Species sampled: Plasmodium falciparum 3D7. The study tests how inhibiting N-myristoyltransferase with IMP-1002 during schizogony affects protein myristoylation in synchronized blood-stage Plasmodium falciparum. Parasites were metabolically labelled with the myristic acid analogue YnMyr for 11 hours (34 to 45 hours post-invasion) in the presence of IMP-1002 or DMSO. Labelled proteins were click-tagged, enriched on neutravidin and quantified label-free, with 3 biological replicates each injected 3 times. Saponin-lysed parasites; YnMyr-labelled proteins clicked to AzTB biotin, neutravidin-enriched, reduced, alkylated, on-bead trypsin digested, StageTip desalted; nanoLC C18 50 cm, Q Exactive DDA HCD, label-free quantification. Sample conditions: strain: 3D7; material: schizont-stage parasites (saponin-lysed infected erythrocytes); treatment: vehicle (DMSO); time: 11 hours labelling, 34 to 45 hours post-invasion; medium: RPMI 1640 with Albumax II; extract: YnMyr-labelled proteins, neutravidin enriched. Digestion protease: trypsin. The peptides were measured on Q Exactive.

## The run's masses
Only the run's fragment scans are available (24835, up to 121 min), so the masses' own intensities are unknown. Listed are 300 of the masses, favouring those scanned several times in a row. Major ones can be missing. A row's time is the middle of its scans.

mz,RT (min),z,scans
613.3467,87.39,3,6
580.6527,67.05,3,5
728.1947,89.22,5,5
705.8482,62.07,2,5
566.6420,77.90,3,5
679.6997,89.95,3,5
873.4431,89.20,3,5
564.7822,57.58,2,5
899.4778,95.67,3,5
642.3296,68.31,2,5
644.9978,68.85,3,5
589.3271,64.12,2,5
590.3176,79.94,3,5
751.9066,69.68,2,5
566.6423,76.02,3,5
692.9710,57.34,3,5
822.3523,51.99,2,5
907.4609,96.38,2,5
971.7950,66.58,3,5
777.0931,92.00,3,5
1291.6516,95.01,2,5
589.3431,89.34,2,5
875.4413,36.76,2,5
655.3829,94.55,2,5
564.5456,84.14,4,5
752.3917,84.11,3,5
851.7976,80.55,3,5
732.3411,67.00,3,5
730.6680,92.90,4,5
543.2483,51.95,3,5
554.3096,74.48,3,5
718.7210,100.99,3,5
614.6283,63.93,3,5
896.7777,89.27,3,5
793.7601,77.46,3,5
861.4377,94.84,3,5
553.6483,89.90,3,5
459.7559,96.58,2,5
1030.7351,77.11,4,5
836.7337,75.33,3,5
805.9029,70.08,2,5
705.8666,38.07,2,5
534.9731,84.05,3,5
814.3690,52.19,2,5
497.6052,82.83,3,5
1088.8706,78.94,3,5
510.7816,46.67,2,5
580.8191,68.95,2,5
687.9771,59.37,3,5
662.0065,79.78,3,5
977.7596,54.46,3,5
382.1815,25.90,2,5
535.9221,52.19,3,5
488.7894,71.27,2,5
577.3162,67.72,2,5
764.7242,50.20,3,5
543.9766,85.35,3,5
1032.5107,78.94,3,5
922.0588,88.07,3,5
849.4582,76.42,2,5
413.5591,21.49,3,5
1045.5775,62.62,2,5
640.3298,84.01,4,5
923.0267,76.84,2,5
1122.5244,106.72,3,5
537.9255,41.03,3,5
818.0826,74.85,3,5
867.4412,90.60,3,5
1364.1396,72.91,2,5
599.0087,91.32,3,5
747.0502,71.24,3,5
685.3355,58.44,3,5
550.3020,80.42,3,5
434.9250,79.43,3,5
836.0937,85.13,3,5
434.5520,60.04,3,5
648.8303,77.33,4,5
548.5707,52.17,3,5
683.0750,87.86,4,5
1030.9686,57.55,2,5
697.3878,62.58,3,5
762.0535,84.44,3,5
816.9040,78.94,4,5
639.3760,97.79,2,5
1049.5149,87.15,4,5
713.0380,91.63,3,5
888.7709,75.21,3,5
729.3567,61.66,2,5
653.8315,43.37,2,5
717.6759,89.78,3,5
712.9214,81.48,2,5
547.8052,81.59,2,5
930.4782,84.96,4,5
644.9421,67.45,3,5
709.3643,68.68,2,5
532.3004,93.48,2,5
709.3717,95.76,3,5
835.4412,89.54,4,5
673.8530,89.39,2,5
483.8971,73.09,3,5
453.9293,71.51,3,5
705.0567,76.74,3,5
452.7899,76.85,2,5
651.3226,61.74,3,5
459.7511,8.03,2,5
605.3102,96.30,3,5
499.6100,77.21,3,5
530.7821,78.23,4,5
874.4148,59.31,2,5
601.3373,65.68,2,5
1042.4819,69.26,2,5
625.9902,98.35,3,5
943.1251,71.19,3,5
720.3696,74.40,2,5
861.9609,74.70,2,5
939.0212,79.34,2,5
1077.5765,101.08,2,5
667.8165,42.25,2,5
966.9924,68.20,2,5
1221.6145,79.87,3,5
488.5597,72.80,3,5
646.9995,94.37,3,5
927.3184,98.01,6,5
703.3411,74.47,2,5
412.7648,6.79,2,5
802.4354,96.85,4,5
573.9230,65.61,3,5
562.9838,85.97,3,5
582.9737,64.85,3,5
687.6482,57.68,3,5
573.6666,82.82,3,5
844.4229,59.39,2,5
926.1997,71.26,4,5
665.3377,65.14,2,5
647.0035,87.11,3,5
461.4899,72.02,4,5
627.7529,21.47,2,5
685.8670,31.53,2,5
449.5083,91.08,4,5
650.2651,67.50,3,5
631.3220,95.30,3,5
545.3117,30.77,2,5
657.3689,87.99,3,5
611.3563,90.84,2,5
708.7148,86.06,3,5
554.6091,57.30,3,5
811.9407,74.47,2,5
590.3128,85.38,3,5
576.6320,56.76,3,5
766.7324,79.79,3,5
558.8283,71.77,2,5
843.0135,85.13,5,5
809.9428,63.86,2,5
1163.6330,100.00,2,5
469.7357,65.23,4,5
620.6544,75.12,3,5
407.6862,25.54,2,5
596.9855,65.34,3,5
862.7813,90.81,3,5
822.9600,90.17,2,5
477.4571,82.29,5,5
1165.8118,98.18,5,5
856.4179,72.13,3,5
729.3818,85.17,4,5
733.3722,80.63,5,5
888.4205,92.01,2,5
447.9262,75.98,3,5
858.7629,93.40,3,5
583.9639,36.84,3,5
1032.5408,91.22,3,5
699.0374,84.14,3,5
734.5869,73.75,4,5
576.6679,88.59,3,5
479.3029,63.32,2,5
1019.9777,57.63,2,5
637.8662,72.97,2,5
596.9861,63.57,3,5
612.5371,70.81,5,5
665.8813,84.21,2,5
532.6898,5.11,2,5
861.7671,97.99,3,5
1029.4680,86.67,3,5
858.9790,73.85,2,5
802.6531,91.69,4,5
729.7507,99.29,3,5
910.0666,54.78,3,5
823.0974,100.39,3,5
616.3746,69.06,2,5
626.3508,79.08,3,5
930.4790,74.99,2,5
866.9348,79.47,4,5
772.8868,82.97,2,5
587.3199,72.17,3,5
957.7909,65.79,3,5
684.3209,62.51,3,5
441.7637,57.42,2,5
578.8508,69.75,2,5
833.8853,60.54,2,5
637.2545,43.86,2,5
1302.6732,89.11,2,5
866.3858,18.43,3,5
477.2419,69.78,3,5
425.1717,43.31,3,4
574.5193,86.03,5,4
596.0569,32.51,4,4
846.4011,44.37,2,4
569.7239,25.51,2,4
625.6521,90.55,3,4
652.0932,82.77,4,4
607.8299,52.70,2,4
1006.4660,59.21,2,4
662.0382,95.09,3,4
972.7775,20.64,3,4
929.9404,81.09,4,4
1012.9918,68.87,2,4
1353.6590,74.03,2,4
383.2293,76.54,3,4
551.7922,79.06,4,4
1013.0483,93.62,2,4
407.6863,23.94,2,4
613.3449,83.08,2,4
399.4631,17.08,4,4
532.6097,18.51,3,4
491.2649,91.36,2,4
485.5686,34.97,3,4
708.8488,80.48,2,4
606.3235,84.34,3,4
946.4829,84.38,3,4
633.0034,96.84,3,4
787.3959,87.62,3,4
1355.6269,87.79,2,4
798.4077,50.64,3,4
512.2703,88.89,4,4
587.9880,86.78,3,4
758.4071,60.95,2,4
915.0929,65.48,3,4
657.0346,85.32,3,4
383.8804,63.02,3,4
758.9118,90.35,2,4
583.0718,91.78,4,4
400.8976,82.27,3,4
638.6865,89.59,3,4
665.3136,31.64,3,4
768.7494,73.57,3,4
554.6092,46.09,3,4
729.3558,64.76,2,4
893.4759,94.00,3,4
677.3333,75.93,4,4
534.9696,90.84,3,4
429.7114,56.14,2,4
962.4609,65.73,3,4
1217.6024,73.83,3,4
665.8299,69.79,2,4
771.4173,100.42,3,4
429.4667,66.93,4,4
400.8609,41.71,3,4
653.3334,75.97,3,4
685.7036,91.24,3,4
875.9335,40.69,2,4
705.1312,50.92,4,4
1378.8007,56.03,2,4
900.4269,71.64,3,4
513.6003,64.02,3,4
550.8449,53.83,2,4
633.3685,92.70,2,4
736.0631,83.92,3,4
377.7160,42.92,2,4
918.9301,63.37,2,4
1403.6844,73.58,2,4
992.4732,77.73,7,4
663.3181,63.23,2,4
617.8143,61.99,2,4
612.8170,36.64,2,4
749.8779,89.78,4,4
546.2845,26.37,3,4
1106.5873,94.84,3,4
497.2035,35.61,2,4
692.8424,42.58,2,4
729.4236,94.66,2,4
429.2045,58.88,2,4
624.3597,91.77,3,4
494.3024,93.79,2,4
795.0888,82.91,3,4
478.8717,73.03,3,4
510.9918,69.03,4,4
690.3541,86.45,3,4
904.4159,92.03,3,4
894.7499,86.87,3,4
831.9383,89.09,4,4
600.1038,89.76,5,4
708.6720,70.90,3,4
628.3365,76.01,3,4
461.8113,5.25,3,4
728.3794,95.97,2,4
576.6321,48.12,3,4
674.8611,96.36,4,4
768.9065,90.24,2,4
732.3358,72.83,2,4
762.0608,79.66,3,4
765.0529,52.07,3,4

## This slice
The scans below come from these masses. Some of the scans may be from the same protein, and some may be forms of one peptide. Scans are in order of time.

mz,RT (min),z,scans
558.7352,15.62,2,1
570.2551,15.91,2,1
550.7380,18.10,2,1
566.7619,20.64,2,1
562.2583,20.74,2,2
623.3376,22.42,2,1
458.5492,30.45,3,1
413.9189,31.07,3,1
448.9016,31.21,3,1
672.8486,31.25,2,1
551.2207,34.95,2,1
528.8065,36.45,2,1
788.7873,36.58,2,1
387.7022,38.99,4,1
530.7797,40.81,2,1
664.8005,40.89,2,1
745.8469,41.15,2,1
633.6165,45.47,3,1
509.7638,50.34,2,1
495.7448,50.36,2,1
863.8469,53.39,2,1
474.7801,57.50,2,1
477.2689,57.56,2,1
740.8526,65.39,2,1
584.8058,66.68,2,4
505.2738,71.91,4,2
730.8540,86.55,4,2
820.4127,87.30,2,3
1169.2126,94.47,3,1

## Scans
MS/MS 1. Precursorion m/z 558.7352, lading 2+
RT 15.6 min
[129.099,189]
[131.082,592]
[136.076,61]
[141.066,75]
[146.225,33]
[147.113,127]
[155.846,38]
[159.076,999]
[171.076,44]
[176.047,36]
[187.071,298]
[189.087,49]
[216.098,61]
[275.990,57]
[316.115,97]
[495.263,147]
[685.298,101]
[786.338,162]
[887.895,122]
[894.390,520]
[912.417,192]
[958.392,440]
Best hit: SAGDTNNM[+15.9949]YK (very strong, 99%)
Protein: V-type proton ATPase subunit a, putative (PF3D7_0806800, Q8IAQ8)
Ion assignments: 131.082: a2, 136.076: imm Y, 141.066: b2-H2O, 147.113: y1, 159.076: b2, 216.098: b3, 685.298: y5, 786.338: y6, 894.390: y8-CH4SO, 958.392: y8

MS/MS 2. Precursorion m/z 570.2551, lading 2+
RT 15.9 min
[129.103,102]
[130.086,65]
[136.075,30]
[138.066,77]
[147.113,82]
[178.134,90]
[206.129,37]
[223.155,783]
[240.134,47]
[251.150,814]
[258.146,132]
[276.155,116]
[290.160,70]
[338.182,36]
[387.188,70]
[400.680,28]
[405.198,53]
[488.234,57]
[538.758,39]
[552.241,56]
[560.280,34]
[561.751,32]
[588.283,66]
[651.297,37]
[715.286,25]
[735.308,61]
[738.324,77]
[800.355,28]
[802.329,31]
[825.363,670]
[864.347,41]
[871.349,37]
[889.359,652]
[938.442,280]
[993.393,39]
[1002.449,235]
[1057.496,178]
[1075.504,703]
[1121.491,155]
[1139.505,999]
Best hit: HLSSYM[+15.9949]EEK (very strong, 99%)
Protein: Exported protein 2 (PF3D7_1471100, Q8IKC8)
Ion assignments: 129.103: y1-H2O, 130.086: y1-NH3, 136.075: imm Y, 147.113: y1, 223.155: a2, 251.150: b2, 258.146: y2-H2O, 276.155: y2, 338.182: b3, 387.188: y3-H2O, 405.198: y3, 488.234: y4-CH4SO, 552.241: y4, 560.280: a5, 561.751: parent-NH3 2+, 588.283: b5, 651.297: y5-CH4SO, 715.286: y5, 735.308: b6, 800.355: b7-CH4SO, 802.329: y6, 825.363: y7-CH4SO, 864.347: b7, 871.349: y7-H2O, 889.359: y7, 938.442: y8-CH4SO, 993.393: b8, 1002.449: y8, 1139.505: parent

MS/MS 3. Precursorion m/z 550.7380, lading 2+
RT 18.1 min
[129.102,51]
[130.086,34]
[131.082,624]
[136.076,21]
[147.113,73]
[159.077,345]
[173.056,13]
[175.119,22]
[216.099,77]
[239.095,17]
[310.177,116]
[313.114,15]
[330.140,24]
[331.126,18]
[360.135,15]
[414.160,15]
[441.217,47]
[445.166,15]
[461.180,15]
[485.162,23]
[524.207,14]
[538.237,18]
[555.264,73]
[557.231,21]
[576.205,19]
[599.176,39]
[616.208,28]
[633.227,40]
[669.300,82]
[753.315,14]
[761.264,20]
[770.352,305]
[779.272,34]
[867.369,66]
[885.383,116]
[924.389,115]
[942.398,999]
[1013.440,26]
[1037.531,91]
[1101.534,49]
Relative to scan 1, the neutral mass is about 15.99 Da lighter. The peaks in common include scan 1's b2, b3 and y1. Moved by the same mass: that scan's y5 to 669.300, y6 to 770.352, y8 to 942.398.
Best hit: SAGDTNNMYK (very strong, 99%)
Protein: V-type proton ATPase subunit a, putative (PF3D7_0806800, Q8IAQ8)
Ion assignments: 129.102: y1-H2O, 130.086: y1-NH3, 131.082: a2, 136.076: imm Y, 147.113: y1, 159.077: b2, 173.056: int. GD, 216.099: b3, 310.177: y2, 313.114: b4-H2O, 330.140: int. TNN, 331.126: b4, 360.135: int. NNM, 414.160: b5-H2O, 441.217: y3, 445.166: int. DTNN, 461.180: int. TNNM, 538.237: y4-NH3, 555.264: y4, 669.300: y5, 770.352: y6, 867.369: y7-H2O, 885.383: y7, 924.389: y8-H2O, 942.398: y8, 1013.440: y9

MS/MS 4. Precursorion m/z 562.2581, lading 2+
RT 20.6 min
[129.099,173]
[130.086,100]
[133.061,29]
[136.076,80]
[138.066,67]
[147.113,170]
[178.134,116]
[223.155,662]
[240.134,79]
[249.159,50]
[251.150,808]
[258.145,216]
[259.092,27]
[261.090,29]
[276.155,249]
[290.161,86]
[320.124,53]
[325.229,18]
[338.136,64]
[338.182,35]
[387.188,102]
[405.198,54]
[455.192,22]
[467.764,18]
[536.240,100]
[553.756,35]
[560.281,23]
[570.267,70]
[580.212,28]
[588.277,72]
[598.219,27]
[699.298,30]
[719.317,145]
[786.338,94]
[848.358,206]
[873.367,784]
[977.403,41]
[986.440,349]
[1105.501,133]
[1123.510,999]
Relative to scan 2, this peptide measures about 15.99 Da lighter. Recurring here: that scan's b2, b3, b5, y1, y2 and y3. Shifted by that mass: that scan's b6 to 719.317, b7 to 848.358, b8 to 977.403, y4 to 536.240, y5 to 699.298.
Best hit: HLSSYMEEK (very strong, 99%)
Protein: Exported protein 2 (PF3D7_1471100, Q8IKC8)
Ion assignments: 130.086: y1-NH3, 136.076: imm Y, 147.113: y1, 223.155: a2, 251.150: b2, 258.145: y2-H2O, 259.092: int. EE, 261.090: int. ME, 276.155: y2, 320.124: int. SSY-H2O, 338.136: int. SSY, 338.182: b3, 387.188: y3-H2O, 405.198: y3, 536.240: y4, 560.281: a5, 570.267: b5-H2O, 588.277: b5, 699.298: y5, 719.317: b6, 786.338: y6, 848.358: b7, 873.367: y7, 977.403: b8, 986.440: y8, 1123.510: parent

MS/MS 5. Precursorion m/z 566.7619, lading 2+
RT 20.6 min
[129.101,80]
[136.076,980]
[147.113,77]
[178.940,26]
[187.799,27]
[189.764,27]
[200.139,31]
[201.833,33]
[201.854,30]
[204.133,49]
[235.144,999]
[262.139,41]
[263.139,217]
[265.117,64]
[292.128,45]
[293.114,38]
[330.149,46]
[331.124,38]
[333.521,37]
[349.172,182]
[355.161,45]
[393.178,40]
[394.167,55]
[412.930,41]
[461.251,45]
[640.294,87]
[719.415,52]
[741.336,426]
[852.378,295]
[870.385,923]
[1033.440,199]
Best hit: VYETYQSDK (very strong, 99%)
Protein: Plasmodium RESA N-terminal domain-containing protein (PF3D7_1148700, Q8IHN7)
Ion assignments: 129.101: y1-H2O, 136.076: imm Y, 147.113: y1, 235.144: a2, 262.139: y2, 263.139: b2, 265.117: int. TY, 292.128: int. YQ, 293.114: int. YE, 331.124: int. QSD, 349.172: y3, 393.178: int. TYQ, 640.294: y5, 741.336: y6, 852.378: y7-H2O, 870.385: y7, 1033.440: y8

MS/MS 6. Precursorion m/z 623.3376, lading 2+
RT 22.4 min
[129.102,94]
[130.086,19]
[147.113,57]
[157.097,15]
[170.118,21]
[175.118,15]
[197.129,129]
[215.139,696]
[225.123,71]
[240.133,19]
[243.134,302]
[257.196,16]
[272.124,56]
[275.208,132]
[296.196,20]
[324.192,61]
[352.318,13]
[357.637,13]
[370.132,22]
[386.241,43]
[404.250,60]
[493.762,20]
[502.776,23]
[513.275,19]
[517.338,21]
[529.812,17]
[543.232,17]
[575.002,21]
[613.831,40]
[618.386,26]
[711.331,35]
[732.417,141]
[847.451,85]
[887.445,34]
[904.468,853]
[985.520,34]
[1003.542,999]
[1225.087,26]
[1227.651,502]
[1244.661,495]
Best hit: EIVGDNTIEKK (very strong, 99%)
Protein: Exported protein 2 (PF3D7_1471100, Q8IKC8)
Ion assignments: 129.102: y1-H2O, 130.086: y1-NH3, 147.113: y1, 157.097: int. VG, 215.139: a2, 225.123: b2-H2O, 243.134: b2, 257.196: y2-H2O, 272.124: int. VGD, 275.208: y2, 324.192: b3-H2O, 386.241: y3-H2O, 404.250: y3, 493.762: y9-NH3 2+, 517.338: y4, 618.386: y5, 711.331: b7-H2O, 732.417: y6, 847.451: y7, 887.445: y8-NH3, 904.468: y8, 1003.542: y9

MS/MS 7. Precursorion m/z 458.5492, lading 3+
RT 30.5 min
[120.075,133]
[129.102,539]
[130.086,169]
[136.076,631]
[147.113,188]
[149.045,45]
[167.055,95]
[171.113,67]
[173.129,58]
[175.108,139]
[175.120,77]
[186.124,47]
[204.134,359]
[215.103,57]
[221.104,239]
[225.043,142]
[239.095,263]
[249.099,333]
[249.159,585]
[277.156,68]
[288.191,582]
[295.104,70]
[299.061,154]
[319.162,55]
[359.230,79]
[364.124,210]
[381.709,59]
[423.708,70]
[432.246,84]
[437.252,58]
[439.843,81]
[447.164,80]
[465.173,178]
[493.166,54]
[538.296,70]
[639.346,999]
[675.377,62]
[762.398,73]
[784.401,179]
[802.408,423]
Best hit: [-17.0265]-QHDTFSDKLDGK (very strong, 99%)
Protein: V-type proton ATPase subunit a, putative (PF3D7_0806800, Q8IAQ8)
Ion assignments: 129.102: y1-H2O, 130.086: y1-NH3, 147.113: y1, 186.124: y2-H2O, 204.134: y2, 221.104: a2, 249.099: b2, 319.162: y3, 364.124: b3, 432.246: y4, 447.164: b4-H2O, 465.173: b4, 762.398: y7
Probable co-eluting peptide: IYTTYVR (2+), giving 175.120: y1, 277.156: b2, 437.252: y3, 538.296: y4, 639.346: y5, 802.408: y6

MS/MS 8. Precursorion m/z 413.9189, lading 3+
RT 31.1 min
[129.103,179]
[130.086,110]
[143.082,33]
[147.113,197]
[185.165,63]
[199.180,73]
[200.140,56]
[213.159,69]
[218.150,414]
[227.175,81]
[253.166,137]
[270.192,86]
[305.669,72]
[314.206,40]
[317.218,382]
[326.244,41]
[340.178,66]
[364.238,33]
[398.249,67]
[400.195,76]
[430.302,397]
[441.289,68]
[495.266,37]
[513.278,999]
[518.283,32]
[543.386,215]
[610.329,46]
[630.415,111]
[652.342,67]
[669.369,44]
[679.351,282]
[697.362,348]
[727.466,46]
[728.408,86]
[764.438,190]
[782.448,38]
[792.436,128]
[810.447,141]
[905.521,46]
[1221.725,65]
Best hit: LRQDPSLIVAK (very strong, 99%)
Protein: Exported protein 2 (PF3D7_1471100, Q8IKC8)
Ion assignments: 129.103: y1-H2O, 130.086: y1-NH3, 147.113: y1, 185.165: int. IV-CO, 199.180: int. LI-CO, 200.140: y2-H2O, 213.159: int. IV, 218.150: y2, 227.175: int. LI, 253.166: b2-NH3, 270.192: b2, 305.669: b5 2+, 314.206: int. SLI, 317.218: y3, 326.244: int. LIV, 340.178: b6-H2O 2+, 364.238: y7 2+, 398.249: b3, 400.195: int. RQD, 430.302: y4, 495.266: b4-H2O, 513.278: b4, 543.386: y5, 610.329: b5, 630.415: y6, 669.369: a6, 679.351: b6-H2O, 697.362: b6, 727.466: y7, 782.448: a7, 792.436: b7-H2O, 810.447: b7, 905.521: b8-H2O

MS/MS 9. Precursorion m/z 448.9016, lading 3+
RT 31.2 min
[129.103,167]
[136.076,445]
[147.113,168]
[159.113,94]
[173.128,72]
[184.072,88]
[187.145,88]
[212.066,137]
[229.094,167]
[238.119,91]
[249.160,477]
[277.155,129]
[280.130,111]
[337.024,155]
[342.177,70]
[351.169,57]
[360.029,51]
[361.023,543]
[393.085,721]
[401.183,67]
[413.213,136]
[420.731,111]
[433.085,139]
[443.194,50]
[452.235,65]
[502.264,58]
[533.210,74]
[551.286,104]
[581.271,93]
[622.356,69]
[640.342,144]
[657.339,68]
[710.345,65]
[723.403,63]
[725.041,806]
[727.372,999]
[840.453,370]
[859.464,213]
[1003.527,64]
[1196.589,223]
Best hit: NNLYISNLHEK (very strong, 99%)
Protein: F-box domain-containing protein (PF3D7_0619700, C6KT37)
Ion assignments: 129.103: y1-H2O, 136.076: imm Y, 147.113: y1, 212.066: b2-NH3, 229.094: b2, 342.177: b3, 413.213: y3, 420.731: y7 2+, 502.264: y8 2+, 640.342: y5, 710.345: y6-NH3, 727.372: y6, 840.453: y7, 1003.527: y8

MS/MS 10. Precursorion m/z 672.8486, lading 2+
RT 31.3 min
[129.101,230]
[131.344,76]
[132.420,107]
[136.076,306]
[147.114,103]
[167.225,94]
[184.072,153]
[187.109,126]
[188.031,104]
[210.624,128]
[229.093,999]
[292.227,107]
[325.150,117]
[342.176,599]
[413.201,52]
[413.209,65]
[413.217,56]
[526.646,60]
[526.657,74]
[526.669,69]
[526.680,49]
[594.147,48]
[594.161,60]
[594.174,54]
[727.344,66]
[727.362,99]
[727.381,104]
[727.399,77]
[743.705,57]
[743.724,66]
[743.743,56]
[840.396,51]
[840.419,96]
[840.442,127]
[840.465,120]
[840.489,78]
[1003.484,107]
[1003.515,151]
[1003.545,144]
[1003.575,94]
The same neutral mass as scan 9, in a different charge state and at about the same time. Shared peaks include that scan's b2, b3, y1, y3, y6, y7 and y8.
Best hit: NNLYISNLHEK (very strong, 99%)
Protein: F-box domain-containing protein (PF3D7_0619700, C6KT37)
Ion assignments: 136.076: imm Y, 147.114: y1, 229.093: b2, 325.150: b3-NH3, 342.176: b3, 413.217: y3, 727.381: y6, 840.465: y7, 1003.515: y8

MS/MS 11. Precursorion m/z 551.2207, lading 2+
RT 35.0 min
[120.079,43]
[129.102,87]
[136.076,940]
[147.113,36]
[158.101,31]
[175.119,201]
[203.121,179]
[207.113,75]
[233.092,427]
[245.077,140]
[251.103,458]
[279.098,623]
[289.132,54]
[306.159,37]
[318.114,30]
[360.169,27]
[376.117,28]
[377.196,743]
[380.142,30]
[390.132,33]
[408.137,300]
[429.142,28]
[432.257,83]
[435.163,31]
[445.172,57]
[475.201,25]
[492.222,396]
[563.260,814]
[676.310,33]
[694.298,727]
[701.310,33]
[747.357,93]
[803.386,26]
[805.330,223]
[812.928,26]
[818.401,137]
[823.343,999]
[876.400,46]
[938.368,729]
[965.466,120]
Best hit: YDEMADAMR (very strong, 99%)
Protein: 14-3-3 protein I (14-3-3I, C0H4V6)
Ion assignments: 136.076: imm Y, 175.119: y1, 245.077: int. DE, 251.103: a2, 279.098: b2, 289.132: y2-NH3, 306.159: y2, 318.114: int. MAD, 360.169: y3-NH3, 376.117: int. DEM, 377.196: y3, 380.142: a3, 390.132: b3-H2O, 408.137: b3, 475.201: y4-NH3, 492.222: y4, 563.260: y5, 694.298: y6, 805.330: y7-H2O, 823.343: y7, 938.368: y8
Probable co-eluting peptide: MVEEGHFAAEDVASR (3+), giving 432.257: y4, 747.357: y7, 818.401: y8, 965.466: y9

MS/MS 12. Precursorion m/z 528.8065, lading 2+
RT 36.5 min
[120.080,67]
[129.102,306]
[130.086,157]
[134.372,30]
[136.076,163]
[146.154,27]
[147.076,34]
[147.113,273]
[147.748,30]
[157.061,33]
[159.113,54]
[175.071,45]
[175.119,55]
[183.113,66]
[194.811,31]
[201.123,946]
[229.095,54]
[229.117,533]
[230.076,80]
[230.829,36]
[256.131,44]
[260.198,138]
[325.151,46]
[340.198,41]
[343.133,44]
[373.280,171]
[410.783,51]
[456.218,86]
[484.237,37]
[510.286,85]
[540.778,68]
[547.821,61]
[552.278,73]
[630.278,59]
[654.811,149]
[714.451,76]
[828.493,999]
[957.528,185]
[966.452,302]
Best hit: VENNNLLLK (very strong, 99%)
Protein: Protein PFC0760c (PFC0760c, O77384)
Ion assignments: 129.102: y1-H2O, 130.086: y1-NH3, 147.113: y1, 201.123: a2, 229.095: int. NN, 229.117: b2, 260.198: y2, 325.151: b3-H2O, 373.280: y3, 456.218: int. NNNL, 714.451: y6, 828.493: y7, 957.528: y8

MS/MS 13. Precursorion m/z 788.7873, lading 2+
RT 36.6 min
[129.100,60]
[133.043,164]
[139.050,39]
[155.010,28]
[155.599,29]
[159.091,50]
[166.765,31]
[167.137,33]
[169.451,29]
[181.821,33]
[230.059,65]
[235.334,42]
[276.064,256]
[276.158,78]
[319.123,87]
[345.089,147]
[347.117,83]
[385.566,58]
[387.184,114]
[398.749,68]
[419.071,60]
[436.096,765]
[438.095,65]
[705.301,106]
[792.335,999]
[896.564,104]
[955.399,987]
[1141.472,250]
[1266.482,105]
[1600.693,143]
Best hit: C[+57.0215]DC[+57.0215]WYSANDEEK (very strong, 99%)
Protein: V-type proton ATPase subunit a, putative (PF3D7_0806800, Q8IAQ8)
Ion assignments: 129.100: y1-H2O, 133.043: a1, 159.091: imm W, 276.064: b2, 276.158: y2, 319.123: int. C[+57.0215]W-CO, 347.117: int. C[+57.0215]W, 387.184: y3-H2O, 436.096: b3, 705.301: y6, 792.335: y7, 955.399: y8, 1141.472: y9

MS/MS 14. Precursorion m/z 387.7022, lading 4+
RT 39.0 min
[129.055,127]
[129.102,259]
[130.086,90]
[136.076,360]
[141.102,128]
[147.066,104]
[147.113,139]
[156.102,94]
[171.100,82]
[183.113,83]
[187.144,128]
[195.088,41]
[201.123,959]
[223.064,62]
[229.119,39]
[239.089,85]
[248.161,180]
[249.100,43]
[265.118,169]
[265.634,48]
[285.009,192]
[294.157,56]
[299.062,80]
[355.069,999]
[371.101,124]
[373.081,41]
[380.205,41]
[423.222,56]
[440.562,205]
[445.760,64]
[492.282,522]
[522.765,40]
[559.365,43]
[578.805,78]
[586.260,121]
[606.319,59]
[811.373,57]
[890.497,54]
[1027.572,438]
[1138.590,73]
Best hit: DIYEHGVKNPFTK (very strong, 99%)
Protein: Exported protein 2 (PF3D7_1471100, Q8IKC8)
Ion assignments: 129.102: y1-H2O, 130.086: y1-NH3, 136.076: imm Y, 147.113: y1, 195.088: int. HG, 201.123: a2, 229.119: b2, 248.161: y2, 294.157: int. HGV, 440.562: y11 3+, 445.760: y8 2+, 492.282: y4, 578.805: y10 2+, 606.319: y5, 890.497: y8, 1027.572: y9, 1138.590: y10-H2O

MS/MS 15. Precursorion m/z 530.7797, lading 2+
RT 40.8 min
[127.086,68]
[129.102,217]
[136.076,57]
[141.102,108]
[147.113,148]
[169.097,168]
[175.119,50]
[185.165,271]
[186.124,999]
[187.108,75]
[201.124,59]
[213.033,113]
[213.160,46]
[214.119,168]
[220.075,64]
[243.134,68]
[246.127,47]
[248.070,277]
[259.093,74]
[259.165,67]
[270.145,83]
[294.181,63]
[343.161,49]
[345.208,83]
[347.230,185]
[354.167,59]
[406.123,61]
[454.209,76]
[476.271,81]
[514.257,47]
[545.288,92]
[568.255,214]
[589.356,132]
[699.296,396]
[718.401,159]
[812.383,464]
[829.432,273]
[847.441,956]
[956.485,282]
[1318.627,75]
Best hit: NVEELESLK (very strong, 99%)
Protein: V-type proton ATPase subunit a, putative (PF3D7_0806800, Q8IAQ8)
Ion assignments: 129.102: y1-H2O, 147.113: y1, 186.124: a2, 201.124: int. SL, 214.119: b2, 243.134: int. EL, 259.093: int. EE, 343.161: b3, 347.230: y3, 476.271: y4, 589.356: y5, 718.401: y6, 829.432: y7-H2O, 847.441: y7
Probable co-eluting peptide: SC[+57.0215]LMNC[+57.0215]FK (2+), giving 248.070: b2, 294.181: y2, 454.209: y3, 568.255: y4, 699.296: y5, 812.383: y6

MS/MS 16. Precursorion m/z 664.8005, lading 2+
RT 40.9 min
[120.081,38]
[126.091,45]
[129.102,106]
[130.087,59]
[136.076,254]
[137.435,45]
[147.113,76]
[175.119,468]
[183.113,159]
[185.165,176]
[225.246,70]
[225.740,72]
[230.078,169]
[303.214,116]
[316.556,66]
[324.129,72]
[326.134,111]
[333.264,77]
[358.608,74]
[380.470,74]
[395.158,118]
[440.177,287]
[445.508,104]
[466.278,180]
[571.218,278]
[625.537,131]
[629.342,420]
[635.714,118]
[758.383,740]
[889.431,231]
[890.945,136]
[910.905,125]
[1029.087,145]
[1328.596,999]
Best hit: [-17.0265]-QVDNMEYYKR (very strong, 99%)
Protein: V-type proton ATPase subunit a, putative (PF3D7_0806800, Q8IAQ8)
Ion assignments: 136.076: imm Y, 175.119: y1, 183.113: a2, 230.078: int. DN, 303.214: y2, 326.134: b3, 440.177: b4, 466.278: y3, 571.218: b5, 629.342: y4, 758.383: y5, 889.431: y6, 1328.596: parent

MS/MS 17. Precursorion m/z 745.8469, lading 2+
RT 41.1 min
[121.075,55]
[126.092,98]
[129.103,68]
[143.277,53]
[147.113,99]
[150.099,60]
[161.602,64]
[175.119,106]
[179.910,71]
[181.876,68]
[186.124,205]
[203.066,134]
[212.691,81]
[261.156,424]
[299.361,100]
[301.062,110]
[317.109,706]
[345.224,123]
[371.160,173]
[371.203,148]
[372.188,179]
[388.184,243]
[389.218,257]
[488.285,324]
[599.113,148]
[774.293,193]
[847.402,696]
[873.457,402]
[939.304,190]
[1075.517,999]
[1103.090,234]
Best hit: SDNVDINNMVQNK (very strong, 99%)
Protein: F-box domain-containing protein (PF3D7_0619700, C6KT37)
Ion assignments: 129.103: y1-H2O, 147.113: y1, 203.066: b2, 261.156: y2, 317.109: b3, 371.203: y3-H2O, 372.188: y3-NH3, 389.218: y3, 488.285: y4, 847.402: y7, 1075.517: y9

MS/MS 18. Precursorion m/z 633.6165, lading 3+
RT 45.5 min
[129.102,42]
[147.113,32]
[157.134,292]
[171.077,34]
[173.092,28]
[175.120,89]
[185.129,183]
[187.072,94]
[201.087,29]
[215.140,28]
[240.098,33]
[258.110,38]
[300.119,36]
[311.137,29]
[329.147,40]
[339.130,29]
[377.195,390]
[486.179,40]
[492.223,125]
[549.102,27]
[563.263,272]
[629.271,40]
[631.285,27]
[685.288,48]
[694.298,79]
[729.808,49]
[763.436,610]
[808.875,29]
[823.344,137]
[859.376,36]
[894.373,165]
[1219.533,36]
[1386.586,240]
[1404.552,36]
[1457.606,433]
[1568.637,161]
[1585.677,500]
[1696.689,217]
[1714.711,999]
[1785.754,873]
Relative to scan 11, this peptide measures about 797.40 Da heavier. Recurring here: scan 11's y1, y3, y4, y5, y6 and y7.
Best hit: LAEQAERYDEMADAMR (very strong, 99%)
Protein: 14-3-3 protein I (14-3-3I, C0H4V6)
Ion assignments: 157.134: a2, 173.092: int. AE-CO, 175.120: y1, 185.129: b2, 187.072: int. AD, 201.087: int. AE, 240.098: int. EQ-H2O, 258.110: int. EQ, 311.137: int. AEQ-H2O, 329.147: int. AEQ, 377.195: y3, 492.223: y4, 563.263: y5, 629.271: y10 2+, 685.288: y11-NH3 2+, 694.298: y6, 823.344: y7, 1386.586: y11, 1457.606: y12, 1568.637: y13-NH3, 1585.677: y13, 1696.689: y14-H2O, 1714.711: y14, 1785.754: y15

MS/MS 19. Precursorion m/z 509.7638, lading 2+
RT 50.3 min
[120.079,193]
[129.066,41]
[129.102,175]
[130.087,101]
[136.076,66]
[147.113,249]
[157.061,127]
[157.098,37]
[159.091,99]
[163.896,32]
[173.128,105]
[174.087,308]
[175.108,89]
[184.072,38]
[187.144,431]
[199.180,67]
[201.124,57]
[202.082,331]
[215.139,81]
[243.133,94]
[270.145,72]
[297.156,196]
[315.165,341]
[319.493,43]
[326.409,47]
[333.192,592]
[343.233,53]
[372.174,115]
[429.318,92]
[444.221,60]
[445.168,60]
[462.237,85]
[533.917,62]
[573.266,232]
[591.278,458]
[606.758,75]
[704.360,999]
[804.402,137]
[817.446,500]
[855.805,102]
Best hit: NSLIEEWK (very strong, 99%)
Protein: V-type proton ATPase subunit a, putative (PF3D7_0806800, Q8IAQ8)
Ion assignments: 129.102: y1-H2O, 130.087: y1-NH3, 147.113: y1, 159.091: imm W, 173.128: int. SL-CO, 174.087: a2, 184.072: b2-H2O, 201.124: int. SL, 202.082: b2, 215.139: int. IE-CO, 243.133: int. IE, 297.156: b3-H2O, 315.165: b3, 333.192: y2, 372.174: int. IEE, 444.221: y3-H2O, 462.237: y3, 573.266: y4-H2O, 591.278: y4, 704.360: y5, 817.446: y6

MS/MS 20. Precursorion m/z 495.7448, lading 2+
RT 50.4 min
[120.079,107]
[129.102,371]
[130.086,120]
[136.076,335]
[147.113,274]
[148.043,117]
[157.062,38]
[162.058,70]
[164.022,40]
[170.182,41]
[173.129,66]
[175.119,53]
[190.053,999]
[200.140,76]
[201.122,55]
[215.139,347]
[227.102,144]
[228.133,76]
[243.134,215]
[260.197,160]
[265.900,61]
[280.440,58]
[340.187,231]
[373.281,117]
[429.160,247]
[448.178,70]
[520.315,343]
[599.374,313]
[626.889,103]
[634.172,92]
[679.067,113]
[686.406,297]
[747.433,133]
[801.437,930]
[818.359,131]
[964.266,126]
Best hit: [+42.0106]-M[+15.9949]DSPELLK (very strong, 99%)
Protein: Mitochondrial fission 1 protein (PF3D7_1325600, Q8IE63)
Ion assignments: 129.102: y1-H2O, 130.086: y1-NH3, 147.113: y1, 162.058: a1, 190.053: b1, 215.139: int. EL-CO, 227.102: int. PE, 243.134: int. EL, 260.197: y2, 340.187: int. PEL, 373.281: y3, 429.160: int. DSPE, 599.374: y5, 686.406: y6, 801.437: y7

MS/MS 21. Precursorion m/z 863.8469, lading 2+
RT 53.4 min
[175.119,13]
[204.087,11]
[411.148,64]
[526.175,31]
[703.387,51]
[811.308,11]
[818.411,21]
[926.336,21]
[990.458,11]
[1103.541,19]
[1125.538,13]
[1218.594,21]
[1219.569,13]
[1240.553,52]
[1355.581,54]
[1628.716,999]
Best hit: unassigned

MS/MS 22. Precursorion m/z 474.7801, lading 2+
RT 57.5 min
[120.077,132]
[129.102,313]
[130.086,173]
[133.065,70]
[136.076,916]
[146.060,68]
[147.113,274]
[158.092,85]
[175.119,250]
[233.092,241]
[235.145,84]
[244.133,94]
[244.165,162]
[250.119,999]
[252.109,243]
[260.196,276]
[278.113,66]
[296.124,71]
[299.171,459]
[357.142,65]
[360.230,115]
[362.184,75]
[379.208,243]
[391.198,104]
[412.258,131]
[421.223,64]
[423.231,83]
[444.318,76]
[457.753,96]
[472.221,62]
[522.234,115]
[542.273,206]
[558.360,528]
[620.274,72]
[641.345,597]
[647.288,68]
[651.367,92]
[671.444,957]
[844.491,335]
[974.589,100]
Best hit: NYLNALLK (very strong, 98%)
Protein: Mitochondrial fission 1 protein (PF3D7_1325600, Q8IE63)
Ion assignments: 129.102: y1-H2O, 130.086: y1-NH3, 136.076: imm Y, 147.113: y1, 250.119: a2, 260.196: y2, 278.113: b2, 299.171: int. LNA, 391.198: b3, 412.258: int. LNAL, 444.318: y4, 558.360: y5, 671.444: y6

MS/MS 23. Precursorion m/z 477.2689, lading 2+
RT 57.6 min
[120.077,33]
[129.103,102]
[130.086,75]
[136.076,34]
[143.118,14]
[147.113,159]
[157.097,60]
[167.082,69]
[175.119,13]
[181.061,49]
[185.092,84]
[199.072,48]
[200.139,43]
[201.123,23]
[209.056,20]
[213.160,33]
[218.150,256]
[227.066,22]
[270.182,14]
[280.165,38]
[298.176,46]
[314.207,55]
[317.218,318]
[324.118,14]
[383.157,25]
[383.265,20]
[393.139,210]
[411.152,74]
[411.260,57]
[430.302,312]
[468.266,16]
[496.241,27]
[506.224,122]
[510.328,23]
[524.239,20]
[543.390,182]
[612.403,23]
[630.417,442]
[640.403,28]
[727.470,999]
Compared with scan 8, the neutral mass is about 286.21 Da lighter. Shared peaks include scan 8's y1, y2, y3, y4, y5, y6 and y7. Shifted by that mass: that scan's b4 to 227.066 (b2 here), b5 to 324.118 (b3 here), b6 to 411.152 (b4 here), b7 to 524.239 (b5 here).
Best hit: [-17.0265]-QDPSLIVAK (very strong, 99%)
Protein: Exported protein 2 (PF3D7_1471100, Q8IKC8)
Ion assignments: 129.103: y1-H2O, 130.086: y1-NH3, 147.113: y1, 157.097: int. PS-CO, 167.082: int. PS-H2O, 185.092: int. PS, 199.072: a2, 200.139: y2-H2O, 201.123: y2-NH3, 209.056: b2-H2O, 213.160: int. IV, 218.150: y2, 227.066: b2, 280.165: int. PSL-H2O, 298.176: int. PSL, 314.207: int. SLI, 317.218: y3, 324.118: b3, 383.157: a4, 393.139: b4-H2O, 411.152: b4, 411.260: int. PSLI, 430.302: y4, 468.266: parent-H2O 2+, 496.241: a5, 506.224: b5-H2O, 510.328: int. PSLIV, 524.239: b5, 543.390: y5, 612.403: y6-H2O, 630.417: y6, 727.470: y7

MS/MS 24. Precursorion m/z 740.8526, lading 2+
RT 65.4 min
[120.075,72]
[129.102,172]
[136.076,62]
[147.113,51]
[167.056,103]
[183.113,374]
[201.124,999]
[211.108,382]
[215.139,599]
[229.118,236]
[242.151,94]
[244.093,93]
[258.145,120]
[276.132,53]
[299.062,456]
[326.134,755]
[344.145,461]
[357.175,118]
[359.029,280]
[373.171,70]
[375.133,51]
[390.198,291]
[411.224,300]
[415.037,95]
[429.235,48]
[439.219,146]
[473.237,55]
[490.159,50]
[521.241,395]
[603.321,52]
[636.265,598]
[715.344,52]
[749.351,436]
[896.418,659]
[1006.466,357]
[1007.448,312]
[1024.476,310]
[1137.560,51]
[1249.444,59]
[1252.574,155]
Best hit: EVDIQFIDMNEK (very strong, 99%)
Protein: V-type proton ATPase subunit a, putative (PF3D7_0806800, Q8IAQ8)
Ion assignments: 129.102: y1-H2O, 147.113: y1, 201.124: a2, 211.108: b2-H2O, 229.118: b2, 242.151: int. IQ, 244.093: int. NE, 258.145: y2-H2O, 276.132: int. QF, 326.134: b3-H2O, 344.145: b3, 357.175: int. DIQ, 373.171: y3-NH3, 375.133: int. MNE, 390.198: y3, 439.219: b4-H2O, 490.159: int. DMNE, 521.241: y4, 636.265: y5, 749.351: y6, 896.418: y7, 1006.466: y8-H2O, 1007.448: y8-NH3, 1024.476: y8, 1137.560: y9

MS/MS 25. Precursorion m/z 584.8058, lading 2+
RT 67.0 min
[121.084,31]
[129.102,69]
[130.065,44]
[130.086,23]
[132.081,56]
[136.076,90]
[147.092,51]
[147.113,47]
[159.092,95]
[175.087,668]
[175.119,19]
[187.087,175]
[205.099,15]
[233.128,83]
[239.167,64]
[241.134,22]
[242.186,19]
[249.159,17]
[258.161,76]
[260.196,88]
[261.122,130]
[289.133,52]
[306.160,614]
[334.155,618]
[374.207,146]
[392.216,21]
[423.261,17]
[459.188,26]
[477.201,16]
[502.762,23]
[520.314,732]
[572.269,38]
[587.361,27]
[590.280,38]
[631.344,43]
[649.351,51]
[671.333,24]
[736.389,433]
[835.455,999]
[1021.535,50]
Best hit: FWVSEPYLK (very strong, 99%)
Protein: Exported protein 2 (PF3D7_1471100, Q8IKC8)
Ion assignments: 129.102: y1-H2O, 130.086: y1-NH3, 136.076: imm Y, 147.113: y1, 159.092: imm W, 233.128: int. PY-CO, 242.186: y2-H2O, 260.196: y2, 261.122: int. PY, 306.160: a2, 334.155: b2, 374.207: int. PYL, 423.261: y3, 477.201: int. SEPY, 502.762: y8-NH3 2+, 520.314: y4, 631.344: y5-H2O, 649.351: y5, 736.389: y6, 835.455: y7, 1021.535: y8

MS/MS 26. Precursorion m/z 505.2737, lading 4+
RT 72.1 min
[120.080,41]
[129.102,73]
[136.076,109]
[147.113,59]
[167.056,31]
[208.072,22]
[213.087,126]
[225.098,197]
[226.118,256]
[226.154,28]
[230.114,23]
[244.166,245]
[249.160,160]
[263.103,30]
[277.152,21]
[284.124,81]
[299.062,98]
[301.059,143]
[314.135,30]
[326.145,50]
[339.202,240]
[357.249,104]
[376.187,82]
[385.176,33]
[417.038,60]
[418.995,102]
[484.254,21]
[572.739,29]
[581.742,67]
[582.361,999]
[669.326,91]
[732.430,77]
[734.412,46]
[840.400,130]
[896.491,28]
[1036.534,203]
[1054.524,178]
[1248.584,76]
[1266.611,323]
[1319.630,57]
Best hit: SHTLYTHITPDAVPQLPK (very strong, 99%)
Protein: Exported protein 2 (PF3D7_1471100, Q8IKC8)
Ion assignments: 129.102: y1-H2O, 136.076: imm Y, 147.113: y1, 213.087: int. PD, 225.098: b2, 226.118: int. PQ, 226.154: y2-H2O, 244.166: y2, 249.160: int. LY-CO, 277.152: int. LY, 284.124: int. PDA, 314.135: int. TPD, 326.145: b3, 339.202: int. PQL, 357.249: y3, 582.361: y5, 669.326: b12 2+, 840.400: b7, 1054.524: b9, 1266.611: b11, 1319.630: b12-H2O

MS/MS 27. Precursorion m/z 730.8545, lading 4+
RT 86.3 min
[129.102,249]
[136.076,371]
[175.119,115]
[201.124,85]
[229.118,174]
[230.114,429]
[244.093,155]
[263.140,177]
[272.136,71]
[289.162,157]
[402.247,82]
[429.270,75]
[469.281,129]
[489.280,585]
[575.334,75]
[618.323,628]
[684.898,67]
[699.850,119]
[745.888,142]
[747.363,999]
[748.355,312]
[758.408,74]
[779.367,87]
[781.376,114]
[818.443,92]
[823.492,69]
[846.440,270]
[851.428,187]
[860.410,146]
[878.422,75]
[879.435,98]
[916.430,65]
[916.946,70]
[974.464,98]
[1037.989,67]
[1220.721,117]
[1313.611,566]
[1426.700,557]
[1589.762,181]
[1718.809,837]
Best hit: SKIDNFLEHDNIYELDQVEESLNR (strong, 95%)
Protein: V-type proton ATPase subunit a, putative (PF3D7_0806800, Q8IAQ8)
Ion assignments: 136.076: imm Y, 175.119: y1, 201.124: int. SL, 229.118: int. ID, 244.093: int. DQ, 272.136: y2-NH3, 289.162: y2, 402.247: y3, 489.280: y4, 618.323: y5, 747.363: y6, 818.443: b7, 846.440: y7, 1037.989: b17 2+, 1313.611: b11, 1426.700: b12, 1589.762: b13, 1718.809: b14

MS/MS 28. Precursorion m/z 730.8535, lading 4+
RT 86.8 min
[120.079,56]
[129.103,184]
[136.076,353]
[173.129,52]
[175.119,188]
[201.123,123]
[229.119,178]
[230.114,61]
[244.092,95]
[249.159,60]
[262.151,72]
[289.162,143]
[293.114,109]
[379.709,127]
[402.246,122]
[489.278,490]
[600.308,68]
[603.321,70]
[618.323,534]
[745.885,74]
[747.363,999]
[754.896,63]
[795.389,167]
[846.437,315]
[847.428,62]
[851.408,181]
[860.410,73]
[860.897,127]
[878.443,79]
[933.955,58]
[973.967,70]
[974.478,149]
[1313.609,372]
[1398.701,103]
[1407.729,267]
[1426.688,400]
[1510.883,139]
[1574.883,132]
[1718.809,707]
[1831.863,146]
Same precursor as scan 27 and at about the same time. The peaks in common include that scan's b14, y1, y2, y3, y4, y5, y6 and y7.
Best hit: SKIDNFLEHDNIYELDQVEESLNR (strong, 95%)
Protein: V-type proton ATPase subunit a, putative (PF3D7_0806800, Q8IAQ8)
Ion assignments: 120.079: imm F, 136.076: imm Y, 173.129: int. SL-CO, 175.119: y1, 201.123: int. SL, 229.119: int. ID, 244.092: int. DQ, 289.162: y2, 293.114: int. YE, 402.246: y3, 489.278: y4, 600.308: y5-H2O, 618.323: y5, 747.363: y6, 795.389: b13 2+, 846.437: y7, 851.408: b14-NH3 2+, 973.967: b16 2+, 974.478: y8, 1313.609: b11, 1398.701: a12, 1426.688: b12, 1718.809: b14, 1831.863: b15

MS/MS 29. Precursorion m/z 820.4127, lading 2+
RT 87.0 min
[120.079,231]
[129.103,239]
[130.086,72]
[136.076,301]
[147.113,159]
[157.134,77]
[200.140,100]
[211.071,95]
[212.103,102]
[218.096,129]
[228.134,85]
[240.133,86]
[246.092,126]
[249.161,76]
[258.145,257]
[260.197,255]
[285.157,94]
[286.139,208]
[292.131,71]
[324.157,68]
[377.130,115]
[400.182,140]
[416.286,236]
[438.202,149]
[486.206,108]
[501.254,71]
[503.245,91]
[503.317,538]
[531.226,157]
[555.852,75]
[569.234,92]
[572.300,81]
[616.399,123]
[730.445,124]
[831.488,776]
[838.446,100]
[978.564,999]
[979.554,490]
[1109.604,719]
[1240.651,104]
Best hit: DGINMMFTNISGVIK (very strong, 99%)
Protein: V-type proton ATPase subunit a, putative (PF3D7_0806800, Q8IAQ8)
Ion assignments: 120.079: imm F, 129.103: y1-H2O, 130.086: y1-NH3, 147.113: y1, 200.140: int. IN-CO, 218.096: int. NM-CO, 228.134: int. IN, 246.092: int. NM, 258.145: a3, 260.197: y2, 285.157: int. GIN, 286.139: b3, 377.130: int. NMM, 400.182: b4, 416.286: y4, 503.317: y5, 531.226: b5, 616.399: y6, 730.445: y7, 831.488: y8, 978.564: y9, 1109.604: y10, 1240.651: y11

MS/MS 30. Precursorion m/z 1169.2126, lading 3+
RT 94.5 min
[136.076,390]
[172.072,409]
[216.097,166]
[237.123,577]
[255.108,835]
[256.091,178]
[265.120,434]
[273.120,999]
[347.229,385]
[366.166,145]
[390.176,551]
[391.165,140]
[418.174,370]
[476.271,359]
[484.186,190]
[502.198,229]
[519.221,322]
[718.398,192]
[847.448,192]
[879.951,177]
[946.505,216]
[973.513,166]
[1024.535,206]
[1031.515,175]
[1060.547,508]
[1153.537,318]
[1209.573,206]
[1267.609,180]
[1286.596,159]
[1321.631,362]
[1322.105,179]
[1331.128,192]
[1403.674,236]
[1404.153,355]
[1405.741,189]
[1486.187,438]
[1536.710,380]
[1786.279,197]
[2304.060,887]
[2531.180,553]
Relative to scan 15, the neutral mass is about 2445.07 Da heavier. Shared peaks include that scan's y3, y4, y6 and y7.
Best hit: GNTYTYFQNIDEDADDNDLLKNVEELESLK (strong, 90%)
Protein: V-type proton ATPase subunit a, putative (PF3D7_0806800, Q8IAQ8)
Ion assignments: 136.076: imm Y, 172.072: b2, 216.097: int. NT, 237.123: int. TY-CO, 255.108: b3-H2O, 256.091: b3-NH3, 265.120: int. TY, 273.120: b3, 347.229: y3, 366.166: int. TYT, 390.176: int. FQN, 418.174: b4-H2O, 476.271: y4, 519.221: b5-H2O, 718.398: y6, 847.448: y7, 879.951: y15 2+, 946.505: y8, 1060.547: y9, 1321.631: y23-NH3 2+, 1403.674: y24 2+, 2304.060: y20, 2531.180: y22

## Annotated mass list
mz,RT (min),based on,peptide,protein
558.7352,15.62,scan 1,SAGDTNNM[+15.9949]YK,"V-type proton ATPase subunit a, putative (Q8IAQ8)"
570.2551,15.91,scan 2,HLSSYM[+15.9949]EEK,Exported protein 2 (Q8IKC8)
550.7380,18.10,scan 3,SAGDTNNMYK,"V-type proton ATPase subunit a, putative (Q8IAQ8)"
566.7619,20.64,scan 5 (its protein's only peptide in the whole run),VYETYQSDK,Plasmodium RESA N-terminal domain-containing protein (Q8IHN7) (rests on one peptide)
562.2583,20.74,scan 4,HLSSYMEEK,Exported protein 2 (Q8IKC8)
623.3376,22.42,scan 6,EIVGDNTIEKK,Exported protein 2 (Q8IKC8)
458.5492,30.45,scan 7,[-17.0265]-QHDTFSDKLDGK,"V-type proton ATPase subunit a, putative (Q8IAQ8)"
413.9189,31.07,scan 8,LRQDPSLIVAK,Exported protein 2 (Q8IKC8)
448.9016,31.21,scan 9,NNLYISNLHEK,F-box domain-containing protein (C6KT37)
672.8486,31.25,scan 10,NNLYISNLHEK,F-box domain-containing protein (C6KT37)
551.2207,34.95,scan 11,YDEMADAMR,14-3-3I
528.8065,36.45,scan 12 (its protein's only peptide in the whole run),VENNNLLLK,PFC0760c (rests on one peptide)
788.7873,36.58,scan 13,C[+57.0215]DC[+57.0215]WYSANDEEK,"V-type proton ATPase subunit a, putative (Q8IAQ8)"
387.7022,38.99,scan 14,DIYEHGVKNPFTK,Exported protein 2 (Q8IKC8)
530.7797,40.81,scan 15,NVEELESLK,"V-type proton ATPase subunit a, putative (Q8IAQ8)"
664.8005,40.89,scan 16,[-17.0265]-QVDNMEYYKR,"V-type proton ATPase subunit a, putative (Q8IAQ8)"
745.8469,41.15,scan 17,SDNVDINNMVQNK,F-box domain-containing protein (C6KT37)
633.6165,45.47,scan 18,LAEQAERYDEMADAMR,14-3-3I
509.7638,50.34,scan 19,NSLIEEWK,"V-type proton ATPase subunit a, putative (Q8IAQ8)"
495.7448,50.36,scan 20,[+42.0106]-M[+15.9949]DSPELLK,Mitochondrial fission 1 protein (Q8IE63)
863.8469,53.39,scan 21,unassigned,-
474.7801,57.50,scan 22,NYLNALLK,Mitochondrial fission 1 protein (Q8IE63)
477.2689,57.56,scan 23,[-17.0265]-QDPSLIVAK,Exported protein 2 (Q8IKC8)
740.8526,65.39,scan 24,EVDIQFIDMNEK,"V-type proton ATPase subunit a, putative (Q8IAQ8)"
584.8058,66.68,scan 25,FWVSEPYLK,Exported protein 2 (Q8IKC8)
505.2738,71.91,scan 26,SHTLYTHITPDAVPQLPK,Exported protein 2 (Q8IKC8)
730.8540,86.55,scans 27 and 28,SKIDNFLEHDNIYELDQVEESLNR,"V-type proton ATPase subunit a, putative (Q8IAQ8)"
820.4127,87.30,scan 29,DGINMMFTNISGVIK,"V-type proton ATPase subunit a, putative (Q8IAQ8)"
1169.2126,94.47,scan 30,GNTYTYFQNIDEDADDNDLLKNVEELESLK,"V-type proton ATPase subunit a, putative (Q8IAQ8)"

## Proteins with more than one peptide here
- Scans 1, 3, 7, 13, 15, 16, 19, 24, 27, 28, 29 and 30: 10 peptides of V-type proton ATPase subunit a, putative (PF3D7_0806800, Q8IAQ8). These scans cover residues 31-42, 80-103, 195-209, 226-265, 269-280, 373-380, 405-416 and 569-578 of its 1053 residues.
- Scans 2, 4, 6, 8, 14, 23, 25 and 26: 7 peptides of Exported protein 2 (PF3D7_1471100, Q8IKC8). These scans cover residues 51-63, 91-101, 148-158, 170-178, 182-199 and 205-213 of its 287 residues.
- Scans 9, 10 and 17: 2 peptides of F-box domain-containing protein (PF3D7_0619700, C6KT37). These scans cover residues 33-43 and 220-232 of its 633 residues.
- Scans 11 and 18: 2 peptides of 14-3-3 protein I (14-3-3I, C0H4V6). These scans cover residues 20-35 of its 262 residues.
- Scans 20 and 22: 2 peptides of Mitochondrial fission 1 protein (PF3D7_1325600, Q8IE63). These scans cover residues 1-8 and 87-94 of its 141 residues.